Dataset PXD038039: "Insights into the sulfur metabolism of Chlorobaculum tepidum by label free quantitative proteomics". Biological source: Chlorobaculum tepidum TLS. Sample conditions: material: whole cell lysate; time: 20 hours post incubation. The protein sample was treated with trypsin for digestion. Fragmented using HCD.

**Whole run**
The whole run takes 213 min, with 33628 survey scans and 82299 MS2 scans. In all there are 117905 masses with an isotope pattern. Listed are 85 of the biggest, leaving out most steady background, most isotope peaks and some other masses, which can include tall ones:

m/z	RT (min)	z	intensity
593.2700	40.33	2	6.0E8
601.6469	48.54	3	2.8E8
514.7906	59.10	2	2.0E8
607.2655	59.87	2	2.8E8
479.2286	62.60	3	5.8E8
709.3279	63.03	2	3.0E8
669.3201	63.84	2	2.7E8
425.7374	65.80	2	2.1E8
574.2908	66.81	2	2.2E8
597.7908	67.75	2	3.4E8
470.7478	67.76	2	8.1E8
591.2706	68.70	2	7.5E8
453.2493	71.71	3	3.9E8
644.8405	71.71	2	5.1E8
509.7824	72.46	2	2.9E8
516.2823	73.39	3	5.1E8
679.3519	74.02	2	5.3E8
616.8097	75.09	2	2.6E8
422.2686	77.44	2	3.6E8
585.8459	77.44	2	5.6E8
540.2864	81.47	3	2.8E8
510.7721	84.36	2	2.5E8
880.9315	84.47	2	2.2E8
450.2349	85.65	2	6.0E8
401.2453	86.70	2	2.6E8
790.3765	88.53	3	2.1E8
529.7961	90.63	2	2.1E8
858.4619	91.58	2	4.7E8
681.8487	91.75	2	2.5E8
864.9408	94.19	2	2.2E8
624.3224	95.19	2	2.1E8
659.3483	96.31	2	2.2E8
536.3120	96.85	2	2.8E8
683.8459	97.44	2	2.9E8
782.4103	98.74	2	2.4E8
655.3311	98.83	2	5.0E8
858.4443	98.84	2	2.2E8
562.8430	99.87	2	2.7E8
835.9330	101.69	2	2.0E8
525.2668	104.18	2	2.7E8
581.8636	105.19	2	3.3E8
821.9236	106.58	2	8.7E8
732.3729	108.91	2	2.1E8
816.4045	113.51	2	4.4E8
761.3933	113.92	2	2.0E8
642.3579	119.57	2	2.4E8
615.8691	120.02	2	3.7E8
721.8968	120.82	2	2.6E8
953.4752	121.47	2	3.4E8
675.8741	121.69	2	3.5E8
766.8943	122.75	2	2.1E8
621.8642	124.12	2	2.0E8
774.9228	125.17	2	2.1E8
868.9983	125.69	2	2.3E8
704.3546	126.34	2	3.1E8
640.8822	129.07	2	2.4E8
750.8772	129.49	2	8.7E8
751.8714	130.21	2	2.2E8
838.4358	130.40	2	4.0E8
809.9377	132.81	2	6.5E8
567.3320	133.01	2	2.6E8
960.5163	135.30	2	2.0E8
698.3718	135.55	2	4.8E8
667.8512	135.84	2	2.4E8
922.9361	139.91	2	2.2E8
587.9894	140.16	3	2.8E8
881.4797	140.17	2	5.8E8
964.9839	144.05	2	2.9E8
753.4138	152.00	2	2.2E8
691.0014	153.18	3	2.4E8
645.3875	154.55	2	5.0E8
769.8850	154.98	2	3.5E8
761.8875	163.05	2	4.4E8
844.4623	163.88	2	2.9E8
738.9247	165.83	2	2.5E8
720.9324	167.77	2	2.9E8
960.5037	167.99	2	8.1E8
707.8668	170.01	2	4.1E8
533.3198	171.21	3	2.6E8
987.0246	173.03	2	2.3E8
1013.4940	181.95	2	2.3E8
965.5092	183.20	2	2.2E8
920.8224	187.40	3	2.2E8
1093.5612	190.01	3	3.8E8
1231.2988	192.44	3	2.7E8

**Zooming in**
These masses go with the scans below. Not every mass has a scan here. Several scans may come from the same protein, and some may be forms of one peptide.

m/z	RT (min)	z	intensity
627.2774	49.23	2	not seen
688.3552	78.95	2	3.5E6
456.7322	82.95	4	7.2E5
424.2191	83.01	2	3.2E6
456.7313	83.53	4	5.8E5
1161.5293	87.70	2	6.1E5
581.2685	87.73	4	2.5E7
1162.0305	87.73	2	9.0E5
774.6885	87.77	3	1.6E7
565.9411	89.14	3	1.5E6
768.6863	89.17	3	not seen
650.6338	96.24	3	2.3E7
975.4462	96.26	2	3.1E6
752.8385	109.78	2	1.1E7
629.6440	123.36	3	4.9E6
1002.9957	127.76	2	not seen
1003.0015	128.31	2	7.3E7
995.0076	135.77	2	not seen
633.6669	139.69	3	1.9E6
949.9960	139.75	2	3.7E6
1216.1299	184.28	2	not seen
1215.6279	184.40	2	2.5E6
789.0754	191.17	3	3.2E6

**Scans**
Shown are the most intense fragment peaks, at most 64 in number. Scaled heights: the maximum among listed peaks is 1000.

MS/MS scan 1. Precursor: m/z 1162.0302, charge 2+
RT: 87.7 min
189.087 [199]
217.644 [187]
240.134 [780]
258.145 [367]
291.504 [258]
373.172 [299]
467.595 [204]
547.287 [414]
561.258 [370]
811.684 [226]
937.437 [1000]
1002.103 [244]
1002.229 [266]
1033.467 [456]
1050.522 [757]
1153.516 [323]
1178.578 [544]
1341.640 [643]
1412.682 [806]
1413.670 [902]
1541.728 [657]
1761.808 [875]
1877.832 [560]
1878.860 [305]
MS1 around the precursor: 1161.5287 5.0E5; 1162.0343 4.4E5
What each peak is: {"y4": 547.287, "y8": 937.437, "y9": 1050.522, "y10": 1178.578, "y11": 1341.640, "y12": 1412.682, "y13": 1541.728, "y15": 1761.808, "b2": 189.087, "b5": 561.258, "y2-H2O": 258.145, "y3-H2O": 373.172}
Call: STEKDGYEAYQLGFGERDEK with an M+1 precursor
Conf.: probable
From: Large ribosomal subunit protein uL3 (rplC, Q8KAH2)

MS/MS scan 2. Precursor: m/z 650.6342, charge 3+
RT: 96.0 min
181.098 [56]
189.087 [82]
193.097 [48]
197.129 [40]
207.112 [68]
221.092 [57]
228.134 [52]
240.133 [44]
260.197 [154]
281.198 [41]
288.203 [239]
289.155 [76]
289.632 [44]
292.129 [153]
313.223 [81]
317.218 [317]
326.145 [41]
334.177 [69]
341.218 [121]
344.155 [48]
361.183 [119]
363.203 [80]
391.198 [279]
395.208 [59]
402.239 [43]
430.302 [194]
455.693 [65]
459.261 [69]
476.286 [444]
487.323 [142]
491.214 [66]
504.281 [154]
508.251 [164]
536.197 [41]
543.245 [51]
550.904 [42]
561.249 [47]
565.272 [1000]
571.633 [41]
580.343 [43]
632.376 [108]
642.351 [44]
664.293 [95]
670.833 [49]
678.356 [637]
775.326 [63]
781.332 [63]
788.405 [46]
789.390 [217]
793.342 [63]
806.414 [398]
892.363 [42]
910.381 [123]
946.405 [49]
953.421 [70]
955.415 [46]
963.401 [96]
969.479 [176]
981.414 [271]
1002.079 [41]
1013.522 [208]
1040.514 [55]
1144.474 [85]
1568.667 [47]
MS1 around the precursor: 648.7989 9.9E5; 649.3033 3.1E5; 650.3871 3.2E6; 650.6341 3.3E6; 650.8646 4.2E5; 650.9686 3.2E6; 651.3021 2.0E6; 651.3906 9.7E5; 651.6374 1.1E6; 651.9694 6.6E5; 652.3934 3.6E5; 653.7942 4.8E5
What each peak is: {"y3": 361.183, "y3(2+)": 181.098, "y4": 508.251, "y5": 565.272, "y6": 678.356, "y7": 806.414, "y8": 969.479, "y9": 1040.514, "b2": 189.087, "b5": 561.249, "b7": 781.332, "b8": 910.381, "b8(2+)": 455.693, "b9": 981.414, "b9(2+)": 491.214, "b10": 1144.474, "y3-NH3": 344.155, "y7-H2O": 788.405, "y7-NH3": 789.390, "b5-H2O": 543.245, "b8-H2O": 892.363, "b9-H2O": 963.401, "a9": 953.421, "GY-CO internal": 193.097, "GY internal": 221.092, "YQ internal": 292.129}
Call: STEKDGYEAYQLGFGER
Conf.: confident
From: Large ribosomal subunit protein uL3 (rplC, Q8KAH2)

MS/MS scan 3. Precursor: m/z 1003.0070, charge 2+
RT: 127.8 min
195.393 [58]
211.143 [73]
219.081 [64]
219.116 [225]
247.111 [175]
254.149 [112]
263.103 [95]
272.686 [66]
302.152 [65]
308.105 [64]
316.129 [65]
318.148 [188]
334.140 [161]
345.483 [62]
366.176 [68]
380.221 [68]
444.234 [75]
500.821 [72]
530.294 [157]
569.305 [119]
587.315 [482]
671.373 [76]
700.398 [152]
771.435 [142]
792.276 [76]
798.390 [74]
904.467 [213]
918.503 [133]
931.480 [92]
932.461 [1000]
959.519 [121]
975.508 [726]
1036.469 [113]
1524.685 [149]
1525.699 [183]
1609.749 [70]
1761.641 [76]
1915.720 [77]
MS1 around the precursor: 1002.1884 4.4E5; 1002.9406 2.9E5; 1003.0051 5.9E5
What each peak is: {"y6": 530.294, "y7": 587.315, "y8": 700.398, "y9": 771.435, "y10": 918.503, "b2": 247.111, "b3": 318.148, "y7-H2O": 569.305, "b3-CH4SO": 254.149, "a2": 219.116}
Call: M(+15.99)VAEAAGNDIVFAIGPAGTGK
Conf.: probable
From: PhoH-like protein (CT1259, Q8KCZ8)

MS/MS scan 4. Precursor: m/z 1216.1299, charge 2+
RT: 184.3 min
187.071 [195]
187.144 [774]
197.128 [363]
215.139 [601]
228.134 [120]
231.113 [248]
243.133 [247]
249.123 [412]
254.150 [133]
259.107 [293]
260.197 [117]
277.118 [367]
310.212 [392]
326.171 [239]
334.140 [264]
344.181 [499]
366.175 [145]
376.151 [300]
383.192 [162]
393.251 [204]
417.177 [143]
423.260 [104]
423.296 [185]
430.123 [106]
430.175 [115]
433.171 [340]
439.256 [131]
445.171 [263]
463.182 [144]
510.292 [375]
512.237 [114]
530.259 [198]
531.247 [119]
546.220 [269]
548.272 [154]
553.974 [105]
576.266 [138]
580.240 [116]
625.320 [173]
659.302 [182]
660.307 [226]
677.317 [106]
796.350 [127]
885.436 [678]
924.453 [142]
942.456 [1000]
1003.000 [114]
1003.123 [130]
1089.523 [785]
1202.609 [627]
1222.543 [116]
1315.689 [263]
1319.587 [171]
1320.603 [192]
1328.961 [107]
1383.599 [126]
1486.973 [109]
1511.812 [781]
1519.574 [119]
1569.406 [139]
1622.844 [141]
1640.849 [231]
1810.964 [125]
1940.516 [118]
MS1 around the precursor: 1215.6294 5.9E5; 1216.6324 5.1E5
What each peak is: {"y2": 260.197, "y3": 423.260, "y4": 510.292, "y5": 625.320, "y7": 885.436, "y8": 942.456, "y9": 1089.523, "y10": 1202.609, "y11": 1315.689, "y13": 1511.812, "y14": 1640.849, "y16": 1810.964, "b2": 215.139, "b3": 344.181, "b6": 677.317, "y8-H2O": 924.453, "y14-H2O": 1622.844, "b2-H2O": 197.128, "b3-H2O": 326.171, "b6-H2O": 659.302, "a2": 187.144, "EG internal": 187.071, "IE internal": 243.133, "EF-CO internal": 249.123, "EF-H2O internal": 259.107, "EF internal": 277.118, "PVI internal": 310.212, "FEG internal": 334.140, "PYD internal": 376.151, "PVII internal": 423.296, "GPYD internal": 433.171, "IEPV internal": 439.256, "EFEG internal": 463.182, "b6-H2O 13C": 660.307}
Call: TIEFEGIEPVIIFGPYDSYLK with an M+1 precursor
Conf.: confident
From: PhoH-like protein (CT1259, Q8KCZ8)

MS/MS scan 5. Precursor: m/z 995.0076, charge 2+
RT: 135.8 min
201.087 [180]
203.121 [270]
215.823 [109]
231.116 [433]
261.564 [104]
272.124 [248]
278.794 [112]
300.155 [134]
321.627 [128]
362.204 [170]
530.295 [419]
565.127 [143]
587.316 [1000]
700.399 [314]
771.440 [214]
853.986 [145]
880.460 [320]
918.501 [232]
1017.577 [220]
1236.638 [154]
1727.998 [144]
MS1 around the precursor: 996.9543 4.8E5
Compared with scan 3, the neutral mass is about 16.00 Da lighter. Shared peaks include that scan's y6, y7, y8, y9 and y10. Moved by the same mass: that scan's b2 to 231.116.
What each peak is: {"y4": 362.204, "y6": 530.295, "y7": 587.316, "y8": 700.399, "y9": 771.440, "y10": 918.501, "y11": 1017.577, "b2": 231.116, "a2": 203.121, "AE internal": 201.087, "AEA internal": 272.124, "VAE internal": 300.155}
Call: MVAEAAGNDIVFAIGPAGTGK
Conf.: probable
From: PhoH-like protein (CT1259, Q8KCZ8)

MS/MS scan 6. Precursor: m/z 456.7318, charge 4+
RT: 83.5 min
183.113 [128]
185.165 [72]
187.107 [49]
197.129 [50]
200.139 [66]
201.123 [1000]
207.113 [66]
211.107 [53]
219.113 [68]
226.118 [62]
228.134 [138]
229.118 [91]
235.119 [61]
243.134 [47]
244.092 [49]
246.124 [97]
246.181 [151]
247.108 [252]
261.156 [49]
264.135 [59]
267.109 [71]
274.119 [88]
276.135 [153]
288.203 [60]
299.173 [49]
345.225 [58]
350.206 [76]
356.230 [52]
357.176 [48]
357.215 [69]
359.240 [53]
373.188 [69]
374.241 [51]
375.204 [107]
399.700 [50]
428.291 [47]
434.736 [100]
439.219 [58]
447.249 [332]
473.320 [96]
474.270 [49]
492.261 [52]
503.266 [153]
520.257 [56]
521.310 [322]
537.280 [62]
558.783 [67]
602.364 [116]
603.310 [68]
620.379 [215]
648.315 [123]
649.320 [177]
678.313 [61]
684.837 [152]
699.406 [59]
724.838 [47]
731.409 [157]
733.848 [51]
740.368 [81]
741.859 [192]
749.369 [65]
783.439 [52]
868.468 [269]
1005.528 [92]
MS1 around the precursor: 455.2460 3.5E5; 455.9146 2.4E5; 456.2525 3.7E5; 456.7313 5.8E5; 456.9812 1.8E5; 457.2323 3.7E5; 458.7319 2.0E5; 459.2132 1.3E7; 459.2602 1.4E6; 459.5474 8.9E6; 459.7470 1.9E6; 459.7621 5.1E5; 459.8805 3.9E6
What each peak is: {"y4": 473.320, "y5": 602.364, "y6": 731.409, "y7": 868.468, "y7(2+)": 434.736, "y8": 1005.528, "y8(2+)": 503.266, "y10(2+)": 649.320, "y11(2+)": 684.837, "y12(2+)": 741.859, "b2": 229.118, "y3-NH3(2+)": 200.139, "y9-H2O(2+)": 558.783, "b2-H2O": 211.107, "b4-NH3": 439.219, "a2": 201.123, "IN internal": 228.134, "EH internal": 267.109, "INA internal": 299.173}
Call: DIINAYEHHEEGLRK
Conf.: confident
From: PhoH-like protein (CT1259, Q8KCZ8)

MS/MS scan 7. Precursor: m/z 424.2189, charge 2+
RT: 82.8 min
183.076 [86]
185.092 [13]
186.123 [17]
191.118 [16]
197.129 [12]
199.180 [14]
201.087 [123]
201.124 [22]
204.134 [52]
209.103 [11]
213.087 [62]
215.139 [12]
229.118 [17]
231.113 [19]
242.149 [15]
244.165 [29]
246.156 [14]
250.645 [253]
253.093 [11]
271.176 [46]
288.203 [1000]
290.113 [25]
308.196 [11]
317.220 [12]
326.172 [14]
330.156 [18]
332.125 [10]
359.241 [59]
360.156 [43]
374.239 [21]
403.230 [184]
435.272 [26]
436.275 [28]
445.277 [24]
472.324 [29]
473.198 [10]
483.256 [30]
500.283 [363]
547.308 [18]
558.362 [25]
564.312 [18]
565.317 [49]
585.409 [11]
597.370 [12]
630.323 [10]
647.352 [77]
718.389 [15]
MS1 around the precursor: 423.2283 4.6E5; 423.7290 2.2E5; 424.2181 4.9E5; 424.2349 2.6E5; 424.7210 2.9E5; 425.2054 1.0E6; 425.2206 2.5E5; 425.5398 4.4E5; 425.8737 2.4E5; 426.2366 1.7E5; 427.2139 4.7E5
What each peak is: {"y2": 288.203, "y3": 403.230, "y4": 500.283, "y4(2+)": 250.645, "y5": 647.352, "y6": 718.389, "b2": 201.087, "y2-NH3": 271.176, "y4-NH3": 483.256, "y5-NH3": 630.323, "b2-H2O": 183.076, "PD-CO internal": 185.092, "DI-CO internal": 201.124, "PD internal": 213.087, "DI internal": 229.118, "PDI internal": 326.172, "FPD internal": 360.156}
Call: EAFPDIR
Conf.: confident
From: PhoH-like protein (CT1259, Q8KCZ8)

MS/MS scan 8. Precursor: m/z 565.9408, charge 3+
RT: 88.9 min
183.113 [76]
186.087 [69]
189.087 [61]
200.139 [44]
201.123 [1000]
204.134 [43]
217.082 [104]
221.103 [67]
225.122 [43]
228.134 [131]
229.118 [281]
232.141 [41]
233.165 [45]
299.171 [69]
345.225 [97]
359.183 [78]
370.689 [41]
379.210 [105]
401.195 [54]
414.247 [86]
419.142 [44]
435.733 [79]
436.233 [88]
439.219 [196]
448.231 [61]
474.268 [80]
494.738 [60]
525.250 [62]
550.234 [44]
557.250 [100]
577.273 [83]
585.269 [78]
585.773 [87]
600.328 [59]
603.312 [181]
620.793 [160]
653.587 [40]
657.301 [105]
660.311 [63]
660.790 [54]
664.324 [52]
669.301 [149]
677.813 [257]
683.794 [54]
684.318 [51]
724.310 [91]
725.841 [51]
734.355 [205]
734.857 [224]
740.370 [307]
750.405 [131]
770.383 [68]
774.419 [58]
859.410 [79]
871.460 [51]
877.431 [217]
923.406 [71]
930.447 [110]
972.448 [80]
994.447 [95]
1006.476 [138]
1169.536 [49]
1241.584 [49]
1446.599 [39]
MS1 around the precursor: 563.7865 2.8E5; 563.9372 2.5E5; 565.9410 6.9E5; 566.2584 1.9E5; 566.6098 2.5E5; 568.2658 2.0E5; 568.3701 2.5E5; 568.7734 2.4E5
Relative to scan 6, this peptide measures about 128.10 Da lighter. Recurring here: scan 6's b2. Moved by the same mass, divided by the ion's charge: scan 6's y4 to 345.225 (y3 here), y5 to 474.268 (y4 here), y6 to 603.312 (y5 here), y7 to 740.370 (y6 here), y7(2+) to 370.689 (y6(2+) here).
What each peak is: {"y3": 345.225, "y4": 474.268, "y5": 603.312, "y6": 740.370, "y6(2+)": 370.689, "y7": 877.431, "y7(2+)": 439.219, "y8": 1006.476, "y9": 1169.536, "y9(2+)": 585.269, "y10(2+)": 620.793, "y11(2+)": 677.813, "y12(2+)": 734.355, "b2": 229.118, "y8-H2O(2+)": 494.738, "y11-NH3(2+)": 669.301, "y12-NH3(2+)": 725.841, "a2": 201.123, "NA internal": 186.087, "IN-CO internal": 200.139, "IN internal": 228.134, "INA internal": 299.171, "y9(2+) 13C": 585.773, "y12(2+) 13C": 734.857}
Call: DIINAYEHHEEGLR
Conf.: confident
From: PhoH-like protein (CT1259, Q8KCZ8)

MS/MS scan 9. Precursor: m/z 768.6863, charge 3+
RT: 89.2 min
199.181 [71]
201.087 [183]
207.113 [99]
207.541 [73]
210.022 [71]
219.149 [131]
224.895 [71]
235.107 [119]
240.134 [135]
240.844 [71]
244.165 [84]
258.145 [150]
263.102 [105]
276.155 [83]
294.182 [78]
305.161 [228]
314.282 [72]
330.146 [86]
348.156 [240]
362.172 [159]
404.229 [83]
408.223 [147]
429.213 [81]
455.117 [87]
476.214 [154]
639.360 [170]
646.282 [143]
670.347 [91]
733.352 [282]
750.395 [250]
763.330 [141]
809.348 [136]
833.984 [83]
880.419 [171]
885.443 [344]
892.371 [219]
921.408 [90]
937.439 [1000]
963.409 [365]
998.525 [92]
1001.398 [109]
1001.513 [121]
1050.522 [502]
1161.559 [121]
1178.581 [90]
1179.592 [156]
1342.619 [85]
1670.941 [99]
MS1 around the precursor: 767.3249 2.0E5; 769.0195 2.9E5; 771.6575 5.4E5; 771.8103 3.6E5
What each peak is: {"y2": 276.155, "y6": 733.352, "y7": 880.419, "y8": 937.439, "y9": 1050.522, "y10": 1178.581, "b7": 763.330, "b8": 892.371, "b9": 963.409, "y2-H2O": 258.145, "y10-NH3": 1161.559, "EA internal": 201.087, "AY-CO internal": 207.113, "AY internal": 235.107}
Call: ST(-18.01)EKDGYEAYQLGFGERDEK
Conf.: unlikely
Competing matches: STEKD(-18.01)GYEAYQLGFGERDEK, unlikely; S(-18.01)TEKDGYEAYQLGFGERDEK, unlikely; STE(-18.01)KDGYEAYQLGFGERDEK, unlikely
From: Large ribosomal subunit protein uL3 (rplC, Q8KAH2), if the peptide is right

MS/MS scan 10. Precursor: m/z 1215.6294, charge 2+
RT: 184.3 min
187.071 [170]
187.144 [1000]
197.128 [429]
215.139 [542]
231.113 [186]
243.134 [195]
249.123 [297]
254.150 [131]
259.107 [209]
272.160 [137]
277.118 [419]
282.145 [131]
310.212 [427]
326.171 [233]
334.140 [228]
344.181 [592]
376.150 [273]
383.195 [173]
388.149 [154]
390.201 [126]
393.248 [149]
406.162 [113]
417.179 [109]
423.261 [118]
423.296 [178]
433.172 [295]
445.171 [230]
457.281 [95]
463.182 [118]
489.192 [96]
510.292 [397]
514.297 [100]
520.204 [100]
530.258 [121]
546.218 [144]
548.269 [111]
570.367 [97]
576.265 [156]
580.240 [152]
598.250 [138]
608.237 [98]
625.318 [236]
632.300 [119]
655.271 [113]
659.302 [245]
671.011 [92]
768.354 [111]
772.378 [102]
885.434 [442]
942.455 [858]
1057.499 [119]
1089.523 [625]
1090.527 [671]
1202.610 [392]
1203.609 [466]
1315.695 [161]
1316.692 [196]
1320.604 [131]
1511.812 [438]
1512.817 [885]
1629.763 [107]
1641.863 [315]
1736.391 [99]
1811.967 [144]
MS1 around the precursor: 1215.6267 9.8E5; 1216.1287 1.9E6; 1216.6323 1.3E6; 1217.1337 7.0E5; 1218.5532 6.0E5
What each peak is: {"y3": 423.261, "y4": 510.292, "y5": 625.318, "y7": 885.434, "y8": 942.455, "y9": 1089.523, "y10": 1202.610, "y11": 1315.695, "y13": 1511.812, "b2": 215.139, "b3": 344.181, "b2-H2O": 197.128, "b3-H2O": 326.171, "b6-H2O": 659.302, "a2": 187.144, "EG internal": 187.071, "IE internal": 243.134, "EF-CO internal": 249.123, "EF-H2O internal": 259.107, "EF internal": 277.118, "PVI internal": 310.212, "FEG internal": 334.140, "PYD internal": 376.150, "EFE-H2O internal": 388.149, "IEF internal": 390.201, "EFE internal": 406.162, "PVII internal": 423.296, "GPYD internal": 433.172, "EFEG internal": 463.182, "PVIIF internal": 570.367, "y9 13C": 1090.527, "y10 13C": 1203.609, "y11 13C": 1316.692}
Call: TIEFEGIEPVIIFGPYDSYLK
Conf.: confident
From: PhoH-like protein (CT1259, Q8KCZ8)

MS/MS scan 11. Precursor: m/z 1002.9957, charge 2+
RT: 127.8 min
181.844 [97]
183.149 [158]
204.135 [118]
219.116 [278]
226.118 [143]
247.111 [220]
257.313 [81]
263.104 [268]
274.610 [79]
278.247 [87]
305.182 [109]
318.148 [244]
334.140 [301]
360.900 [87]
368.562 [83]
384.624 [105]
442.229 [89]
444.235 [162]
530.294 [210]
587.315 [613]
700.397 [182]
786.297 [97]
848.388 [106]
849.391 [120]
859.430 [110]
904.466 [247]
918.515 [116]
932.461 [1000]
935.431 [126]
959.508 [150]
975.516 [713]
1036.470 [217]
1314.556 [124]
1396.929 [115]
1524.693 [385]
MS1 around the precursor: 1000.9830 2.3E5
Same precursor as scan 3 and at about the same time. The peaks in common include that scan's b2, b3, y6, y7, y8 and y10.
What each peak is: {"y2": 204.135, "y3": 305.182, "y6": 530.294, "y7": 587.315, "y8": 700.397, "y10": 918.515, "b2": 247.111, "b3": 318.148, "a2": 219.116, "GPA internal": 226.118, "NDIV internal": 442.229}
Call: M(+15.99)VAEAAGNDIVFAIGPAGTGK
Conf.: probable
From: PhoH-like protein (CT1259, Q8KCZ8)

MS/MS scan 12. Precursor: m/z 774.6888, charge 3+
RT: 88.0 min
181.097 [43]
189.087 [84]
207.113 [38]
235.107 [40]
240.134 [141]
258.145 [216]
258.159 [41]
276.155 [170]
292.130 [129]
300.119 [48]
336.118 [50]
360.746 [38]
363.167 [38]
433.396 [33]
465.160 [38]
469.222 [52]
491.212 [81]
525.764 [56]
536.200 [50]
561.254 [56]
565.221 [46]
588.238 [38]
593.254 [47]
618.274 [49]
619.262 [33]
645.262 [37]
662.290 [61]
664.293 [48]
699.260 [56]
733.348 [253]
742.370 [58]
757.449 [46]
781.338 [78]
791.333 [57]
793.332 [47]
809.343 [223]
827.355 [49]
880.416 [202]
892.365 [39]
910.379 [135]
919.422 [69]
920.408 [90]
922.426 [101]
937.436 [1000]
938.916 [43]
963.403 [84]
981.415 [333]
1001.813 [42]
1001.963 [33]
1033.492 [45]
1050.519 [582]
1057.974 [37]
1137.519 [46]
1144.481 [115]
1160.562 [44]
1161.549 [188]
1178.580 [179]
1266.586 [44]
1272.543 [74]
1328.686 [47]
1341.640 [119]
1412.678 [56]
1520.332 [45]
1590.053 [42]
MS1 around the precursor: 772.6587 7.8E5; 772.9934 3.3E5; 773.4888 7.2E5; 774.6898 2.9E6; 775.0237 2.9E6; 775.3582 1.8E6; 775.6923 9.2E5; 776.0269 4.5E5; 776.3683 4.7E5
Against scan 2, the neutral mass is about 372.16 Da heavier. Recurring here: that scan's b2, b5, b7, b8, b9, b9(2+) and b10. Moved by the same mass: that scan's y3 to 733.348 (y6 here), y4 to 880.416 (y7 here), y5 to 937.436 (y8 here), y6 to 1050.519 (y9 here), y7 to 1178.580 (y10 here).
What each peak is: {"y2": 276.155, "y6": 733.348, "y7": 880.416, "y8": 937.436, "y8(2+)": 469.222, "y9": 1050.519, "y9(2+)": 525.764, "y10": 1178.580, "y11": 1341.640, "y12": 1412.678, "y16(2+)": 938.916, "b2": 189.087, "b5": 561.254, "b6": 618.274, "b7": 781.338, "b8": 910.379, "b9": 981.415, "b9(2+)": 491.212, "b10": 1144.481, "b11": 1272.543, "y2-H2O": 258.145, "y8-H2O": 919.422, "y8-NH3": 920.408, "y9-NH3": 1033.492, "y10-H2O": 1160.562, "y10-NH3": 1161.549, "b3-H2O": 300.119, "b8-H2O": 892.365, "b9-H2O": 963.403, "AY-CO internal": 207.113, "AY internal": 235.107, "YQ internal": 292.130, "DGY internal": 336.118, "AYQ internal": 363.167, "DGYE internal": 465.160}
Call: STEKDGYEAYQLGFGERDEK
Conf.: confident
From: Large ribosomal subunit protein uL3 (rplC, Q8KAH2)

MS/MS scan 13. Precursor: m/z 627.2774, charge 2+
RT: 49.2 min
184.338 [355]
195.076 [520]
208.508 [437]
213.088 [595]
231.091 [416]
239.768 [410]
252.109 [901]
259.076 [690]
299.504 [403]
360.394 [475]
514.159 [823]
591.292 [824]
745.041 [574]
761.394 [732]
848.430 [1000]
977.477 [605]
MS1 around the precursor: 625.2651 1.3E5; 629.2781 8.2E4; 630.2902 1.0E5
What each peak is: {"y5": 591.292, "y7": 761.394, "y8": 848.430, "y9": 977.477, "b2-CH4SO": 213.088, "b2-H2O": 259.076}
Call: EM(+15.99)ESGLMNAQK
Conf.: probable
From: PhoH-like protein (CT1259, Q8KCZ8)

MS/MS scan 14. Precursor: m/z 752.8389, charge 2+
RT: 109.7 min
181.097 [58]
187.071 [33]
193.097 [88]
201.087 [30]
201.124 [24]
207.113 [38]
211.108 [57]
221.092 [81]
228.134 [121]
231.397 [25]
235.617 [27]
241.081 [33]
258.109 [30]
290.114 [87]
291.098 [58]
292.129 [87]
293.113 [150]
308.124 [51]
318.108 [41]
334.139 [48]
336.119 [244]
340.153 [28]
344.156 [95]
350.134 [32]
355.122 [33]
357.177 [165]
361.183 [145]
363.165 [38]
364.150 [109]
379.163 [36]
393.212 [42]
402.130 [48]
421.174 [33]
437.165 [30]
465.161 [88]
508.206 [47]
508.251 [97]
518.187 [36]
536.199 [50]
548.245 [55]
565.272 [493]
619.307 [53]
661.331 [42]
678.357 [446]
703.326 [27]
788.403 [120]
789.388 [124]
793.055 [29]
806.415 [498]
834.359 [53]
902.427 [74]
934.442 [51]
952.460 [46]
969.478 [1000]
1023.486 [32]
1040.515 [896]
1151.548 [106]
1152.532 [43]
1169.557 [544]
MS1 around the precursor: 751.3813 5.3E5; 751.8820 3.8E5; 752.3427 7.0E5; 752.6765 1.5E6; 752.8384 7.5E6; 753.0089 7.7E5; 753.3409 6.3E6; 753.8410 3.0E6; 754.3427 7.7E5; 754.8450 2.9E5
Relative to scan 2, this peptide measures about 445.22 Da lighter. The peaks in common include that scan's y3, y4, y5, y6, y7, y8 and y9. Moved by the same mass: scan 2's b7 to 336.119 (b3 here), b8 to 465.161 (b4 here), b9 to 536.199 (b5 here).
What each peak is: {"y3": 361.183, "y4": 508.251, "y5": 565.272, "y6": 678.357, "y7": 806.415, "y8": 969.478, "y9": 1040.515, "y10": 1169.557, "b3": 336.119, "b4": 465.161, "b5": 536.199, "y3-NH3": 344.156, "y5-NH3": 548.245, "y6-NH3": 661.331, "y7-H2O": 788.403, "y7-NH3": 789.388, "y8-NH3": 952.460, "y9-NH3": 1023.486, "y10-H2O": 1151.548, "y10-NH3": 1152.532, "b3-H2O": 318.108, "b5-H2O": 518.187, "a3": 308.124, "a4": 437.165, "a5": 508.206, "GE internal": 187.071, "GY-CO internal": 193.097, "EA internal": 201.087, "GY internal": 221.092, "YQ internal": 292.129, "YE internal": 293.113, "FGE internal": 334.139, "GYE internal": 350.134, "AYQ internal": 363.165, "YEA internal": 364.150, "GYEA internal": 421.174}
Call: DGYEAYQLGFGER
Conf.: confident
From: Large ribosomal subunit protein uL3 (rplC, Q8KAH2)

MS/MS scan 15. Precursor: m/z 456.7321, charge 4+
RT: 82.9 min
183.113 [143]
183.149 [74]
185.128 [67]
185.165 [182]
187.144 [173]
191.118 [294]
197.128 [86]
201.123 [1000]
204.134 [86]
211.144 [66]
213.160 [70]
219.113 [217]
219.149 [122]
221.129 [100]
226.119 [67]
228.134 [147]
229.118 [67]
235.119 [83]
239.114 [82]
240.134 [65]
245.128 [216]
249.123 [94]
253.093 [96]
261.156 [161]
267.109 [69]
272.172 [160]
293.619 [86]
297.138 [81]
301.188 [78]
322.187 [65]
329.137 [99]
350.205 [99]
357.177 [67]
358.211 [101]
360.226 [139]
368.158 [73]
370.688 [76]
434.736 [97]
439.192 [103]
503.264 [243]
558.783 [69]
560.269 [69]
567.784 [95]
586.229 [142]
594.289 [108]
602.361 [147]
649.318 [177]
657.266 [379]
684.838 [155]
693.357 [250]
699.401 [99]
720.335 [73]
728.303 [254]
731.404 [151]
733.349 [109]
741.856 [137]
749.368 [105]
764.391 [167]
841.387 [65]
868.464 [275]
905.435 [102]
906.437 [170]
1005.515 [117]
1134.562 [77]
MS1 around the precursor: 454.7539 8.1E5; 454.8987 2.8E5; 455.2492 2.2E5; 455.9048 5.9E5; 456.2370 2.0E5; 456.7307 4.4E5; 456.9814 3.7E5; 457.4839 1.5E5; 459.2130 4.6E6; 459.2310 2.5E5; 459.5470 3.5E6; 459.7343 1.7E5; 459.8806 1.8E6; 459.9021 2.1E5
Same precursor as scan 6. The peaks in common include scan 6's y6, y7, y7(2+), y8, y8(2+), y10(2+), y11(2+) and y12(2+).
What each peak is: {"y5": 602.361, "y6": 731.404, "y7": 868.464, "y7(2+)": 434.736, "y8": 1005.515, "y8(2+)": 503.264, "y9": 1134.562, "y9(2+)": 567.784, "y10(2+)": 649.318, "y11(2+)": 684.838, "y12(2+)": 741.856, "b2": 229.118, "y9-H2O(2+)": 558.783, "y12-NH3(2+)": 733.349, "a2": 201.123}
Call: DIINAYEHHEEGLRK
Conf.: confident
From: PhoH-like protein (CT1259, Q8KCZ8)

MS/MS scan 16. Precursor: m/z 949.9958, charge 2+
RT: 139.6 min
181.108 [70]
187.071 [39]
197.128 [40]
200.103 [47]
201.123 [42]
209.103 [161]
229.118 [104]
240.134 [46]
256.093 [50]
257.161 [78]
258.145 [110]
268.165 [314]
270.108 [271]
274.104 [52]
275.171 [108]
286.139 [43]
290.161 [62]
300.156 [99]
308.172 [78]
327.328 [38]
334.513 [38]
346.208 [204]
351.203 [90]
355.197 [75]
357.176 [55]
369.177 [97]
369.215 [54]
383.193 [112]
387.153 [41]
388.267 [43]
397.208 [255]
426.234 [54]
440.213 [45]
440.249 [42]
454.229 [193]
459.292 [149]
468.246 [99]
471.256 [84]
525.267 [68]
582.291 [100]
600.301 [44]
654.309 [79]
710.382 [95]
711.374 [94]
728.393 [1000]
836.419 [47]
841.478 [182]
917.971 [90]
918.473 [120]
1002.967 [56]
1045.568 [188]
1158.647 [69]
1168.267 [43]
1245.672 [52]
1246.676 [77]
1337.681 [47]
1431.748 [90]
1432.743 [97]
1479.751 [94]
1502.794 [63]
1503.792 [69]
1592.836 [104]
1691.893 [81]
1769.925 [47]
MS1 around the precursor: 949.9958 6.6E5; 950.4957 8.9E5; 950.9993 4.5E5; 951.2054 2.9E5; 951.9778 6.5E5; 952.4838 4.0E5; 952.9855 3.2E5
What each peak is: {"y2": 275.171, "y3": 346.208, "y4": 459.292, "y7": 728.393, "y8": 841.478, "y10": 1045.568, "y11": 1158.647, "y14": 1431.748, "y15": 1502.794, "b3": 268.165, "b4": 397.208, "b5": 468.246, "b6": 525.267, "b7": 654.309, "y2-H2O": 257.161, "y2-NH3": 258.145, "y7-H2O": 710.382, "y7-NH3": 711.374, "b9-H2O": 836.419, "a4": 369.215, "a5": 440.249, "GE internal": 187.071, "AQ internal": 200.103, "SL internal": 201.123, "VE internal": 229.118, "GES-H2O internal": 256.093, "PGD internal": 270.108, "GES internal": 274.104, "GDL internal": 286.139, "AVE internal": 300.156, "VEAG internal": 357.176, "LPGD internal": 383.193, "EAGE internal": 387.153, "PGDLA internal": 454.229, "PGDLAQ internal": 582.291, "y14 13C": 1432.743, "y15 13C": 1503.792}
Call: PAVEAGESLGFLPGDLAQK
Conf.: confident
From: PhoH-like protein (CT1259, Q8KCZ8)

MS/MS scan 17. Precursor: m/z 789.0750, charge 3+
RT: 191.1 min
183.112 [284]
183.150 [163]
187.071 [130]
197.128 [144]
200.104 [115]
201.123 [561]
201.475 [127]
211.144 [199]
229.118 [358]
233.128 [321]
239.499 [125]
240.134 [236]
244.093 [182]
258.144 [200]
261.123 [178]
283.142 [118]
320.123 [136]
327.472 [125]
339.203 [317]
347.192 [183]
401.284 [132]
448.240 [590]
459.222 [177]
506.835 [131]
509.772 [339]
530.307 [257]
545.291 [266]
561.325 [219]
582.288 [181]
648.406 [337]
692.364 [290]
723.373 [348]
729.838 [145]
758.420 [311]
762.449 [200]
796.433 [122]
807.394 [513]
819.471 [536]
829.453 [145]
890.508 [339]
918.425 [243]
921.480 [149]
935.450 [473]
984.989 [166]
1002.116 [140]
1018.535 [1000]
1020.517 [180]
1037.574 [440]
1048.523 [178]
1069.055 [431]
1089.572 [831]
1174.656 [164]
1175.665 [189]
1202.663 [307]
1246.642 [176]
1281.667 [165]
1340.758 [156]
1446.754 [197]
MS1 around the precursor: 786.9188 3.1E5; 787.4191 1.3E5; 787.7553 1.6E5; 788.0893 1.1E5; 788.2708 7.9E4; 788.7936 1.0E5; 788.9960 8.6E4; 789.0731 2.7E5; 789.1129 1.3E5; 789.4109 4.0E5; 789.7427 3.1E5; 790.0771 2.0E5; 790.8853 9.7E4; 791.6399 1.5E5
What each peak is: {"y3": 347.192, "y4": 448.240, "y5": 561.325, "y6": 692.364, "y7": 807.394, "y8": 935.450, "y9": 1048.523, "y17(2+)": 1020.517, "y18(2+)": 1069.055, "b2": 229.118, "b6": 758.420, "b10": 1246.642, "y2-H2O": 258.144, "y8-NH3": 918.425, "y8-H2O(2+)": 459.222, "a2": 201.123, "PYLR internal": 530.307}
Call: IDPYLRPLYDALQDMLTAEK
Conf.: probable
Competing matches: IDPYLRPYLDALQDMLTAEK, unlikely
From: PhoH-like protein (CT1259, Q8KCZ8)

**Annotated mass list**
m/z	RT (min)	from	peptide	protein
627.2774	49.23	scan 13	EM(+15.99)ESGLMNAQK	PhoH-like protein (Q8KCZ8)
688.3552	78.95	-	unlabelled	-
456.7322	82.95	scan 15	DIINAYEHHEEGLRK	PhoH-like protein (Q8KCZ8)
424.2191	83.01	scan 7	EAFPDIR	PhoH-like protein (Q8KCZ8)
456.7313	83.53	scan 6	DIINAYEHHEEGLRK	PhoH-like protein (Q8KCZ8)
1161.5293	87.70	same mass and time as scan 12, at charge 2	STEKDGYEAYQLGFGERDEK	rplC
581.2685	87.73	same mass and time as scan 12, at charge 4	STEKDGYEAYQLGFGERDEK	rplC
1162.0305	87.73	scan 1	STEKDGYEAYQLGFGERDEK with an M+1 precursor	rplC
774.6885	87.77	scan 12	STEKDGYEAYQLGFGERDEK	rplC
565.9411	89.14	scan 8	DIINAYEHHEEGLR	PhoH-like protein (Q8KCZ8)
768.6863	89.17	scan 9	ST(-18.01)EKDGYEAYQLGFGERDEK (only a guess)	rplC, if the peptide is right
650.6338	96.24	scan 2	STEKDGYEAYQLGFGER	rplC
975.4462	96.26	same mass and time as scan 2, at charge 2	STEKDGYEAYQLGFGER	rplC
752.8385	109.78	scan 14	DGYEAYQLGFGER	rplC
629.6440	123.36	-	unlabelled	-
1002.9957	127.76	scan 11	M(+15.99)VAEAAGNDIVFAIGPAGTGK	PhoH-like protein (Q8KCZ8)
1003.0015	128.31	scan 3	M(+15.99)VAEAAGNDIVFAIGPAGTGK	PhoH-like protein (Q8KCZ8)
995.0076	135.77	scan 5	MVAEAAGNDIVFAIGPAGTGK	PhoH-like protein (Q8KCZ8)
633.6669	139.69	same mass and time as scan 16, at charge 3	PAVEAGESLGFLPGDLAQK	PhoH-like protein (Q8KCZ8)
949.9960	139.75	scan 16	PAVEAGESLGFLPGDLAQK	PhoH-like protein (Q8KCZ8)
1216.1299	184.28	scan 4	TIEFEGIEPVIIFGPYDSYLK with an M+1 precursor	PhoH-like protein (Q8KCZ8)
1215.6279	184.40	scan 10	TIEFEGIEPVIIFGPYDSYLK	PhoH-like protein (Q8KCZ8)
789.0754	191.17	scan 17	IDPYLRPLYDALQDMLTAEK	PhoH-like protein (Q8KCZ8)

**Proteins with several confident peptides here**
- Scans 1, 2, 12 and 14: 3 peptides of Large ribosomal subunit protein uL3 (rplC, Q8KAH2). These scans cover residues 39-58 of its 209 residues. Scan 9 may belong here too.
- Scans 3, 4, 5, 6, 7, 8, 10, 11, 13, 15, 16 and 17: 8 peptides of PhoH-like protein (CT1259, Q8KCZ8). These scans cover residues 5-25, 29-35, 120-140, 165-203, 271-281 and 307-321 of its 329 residues.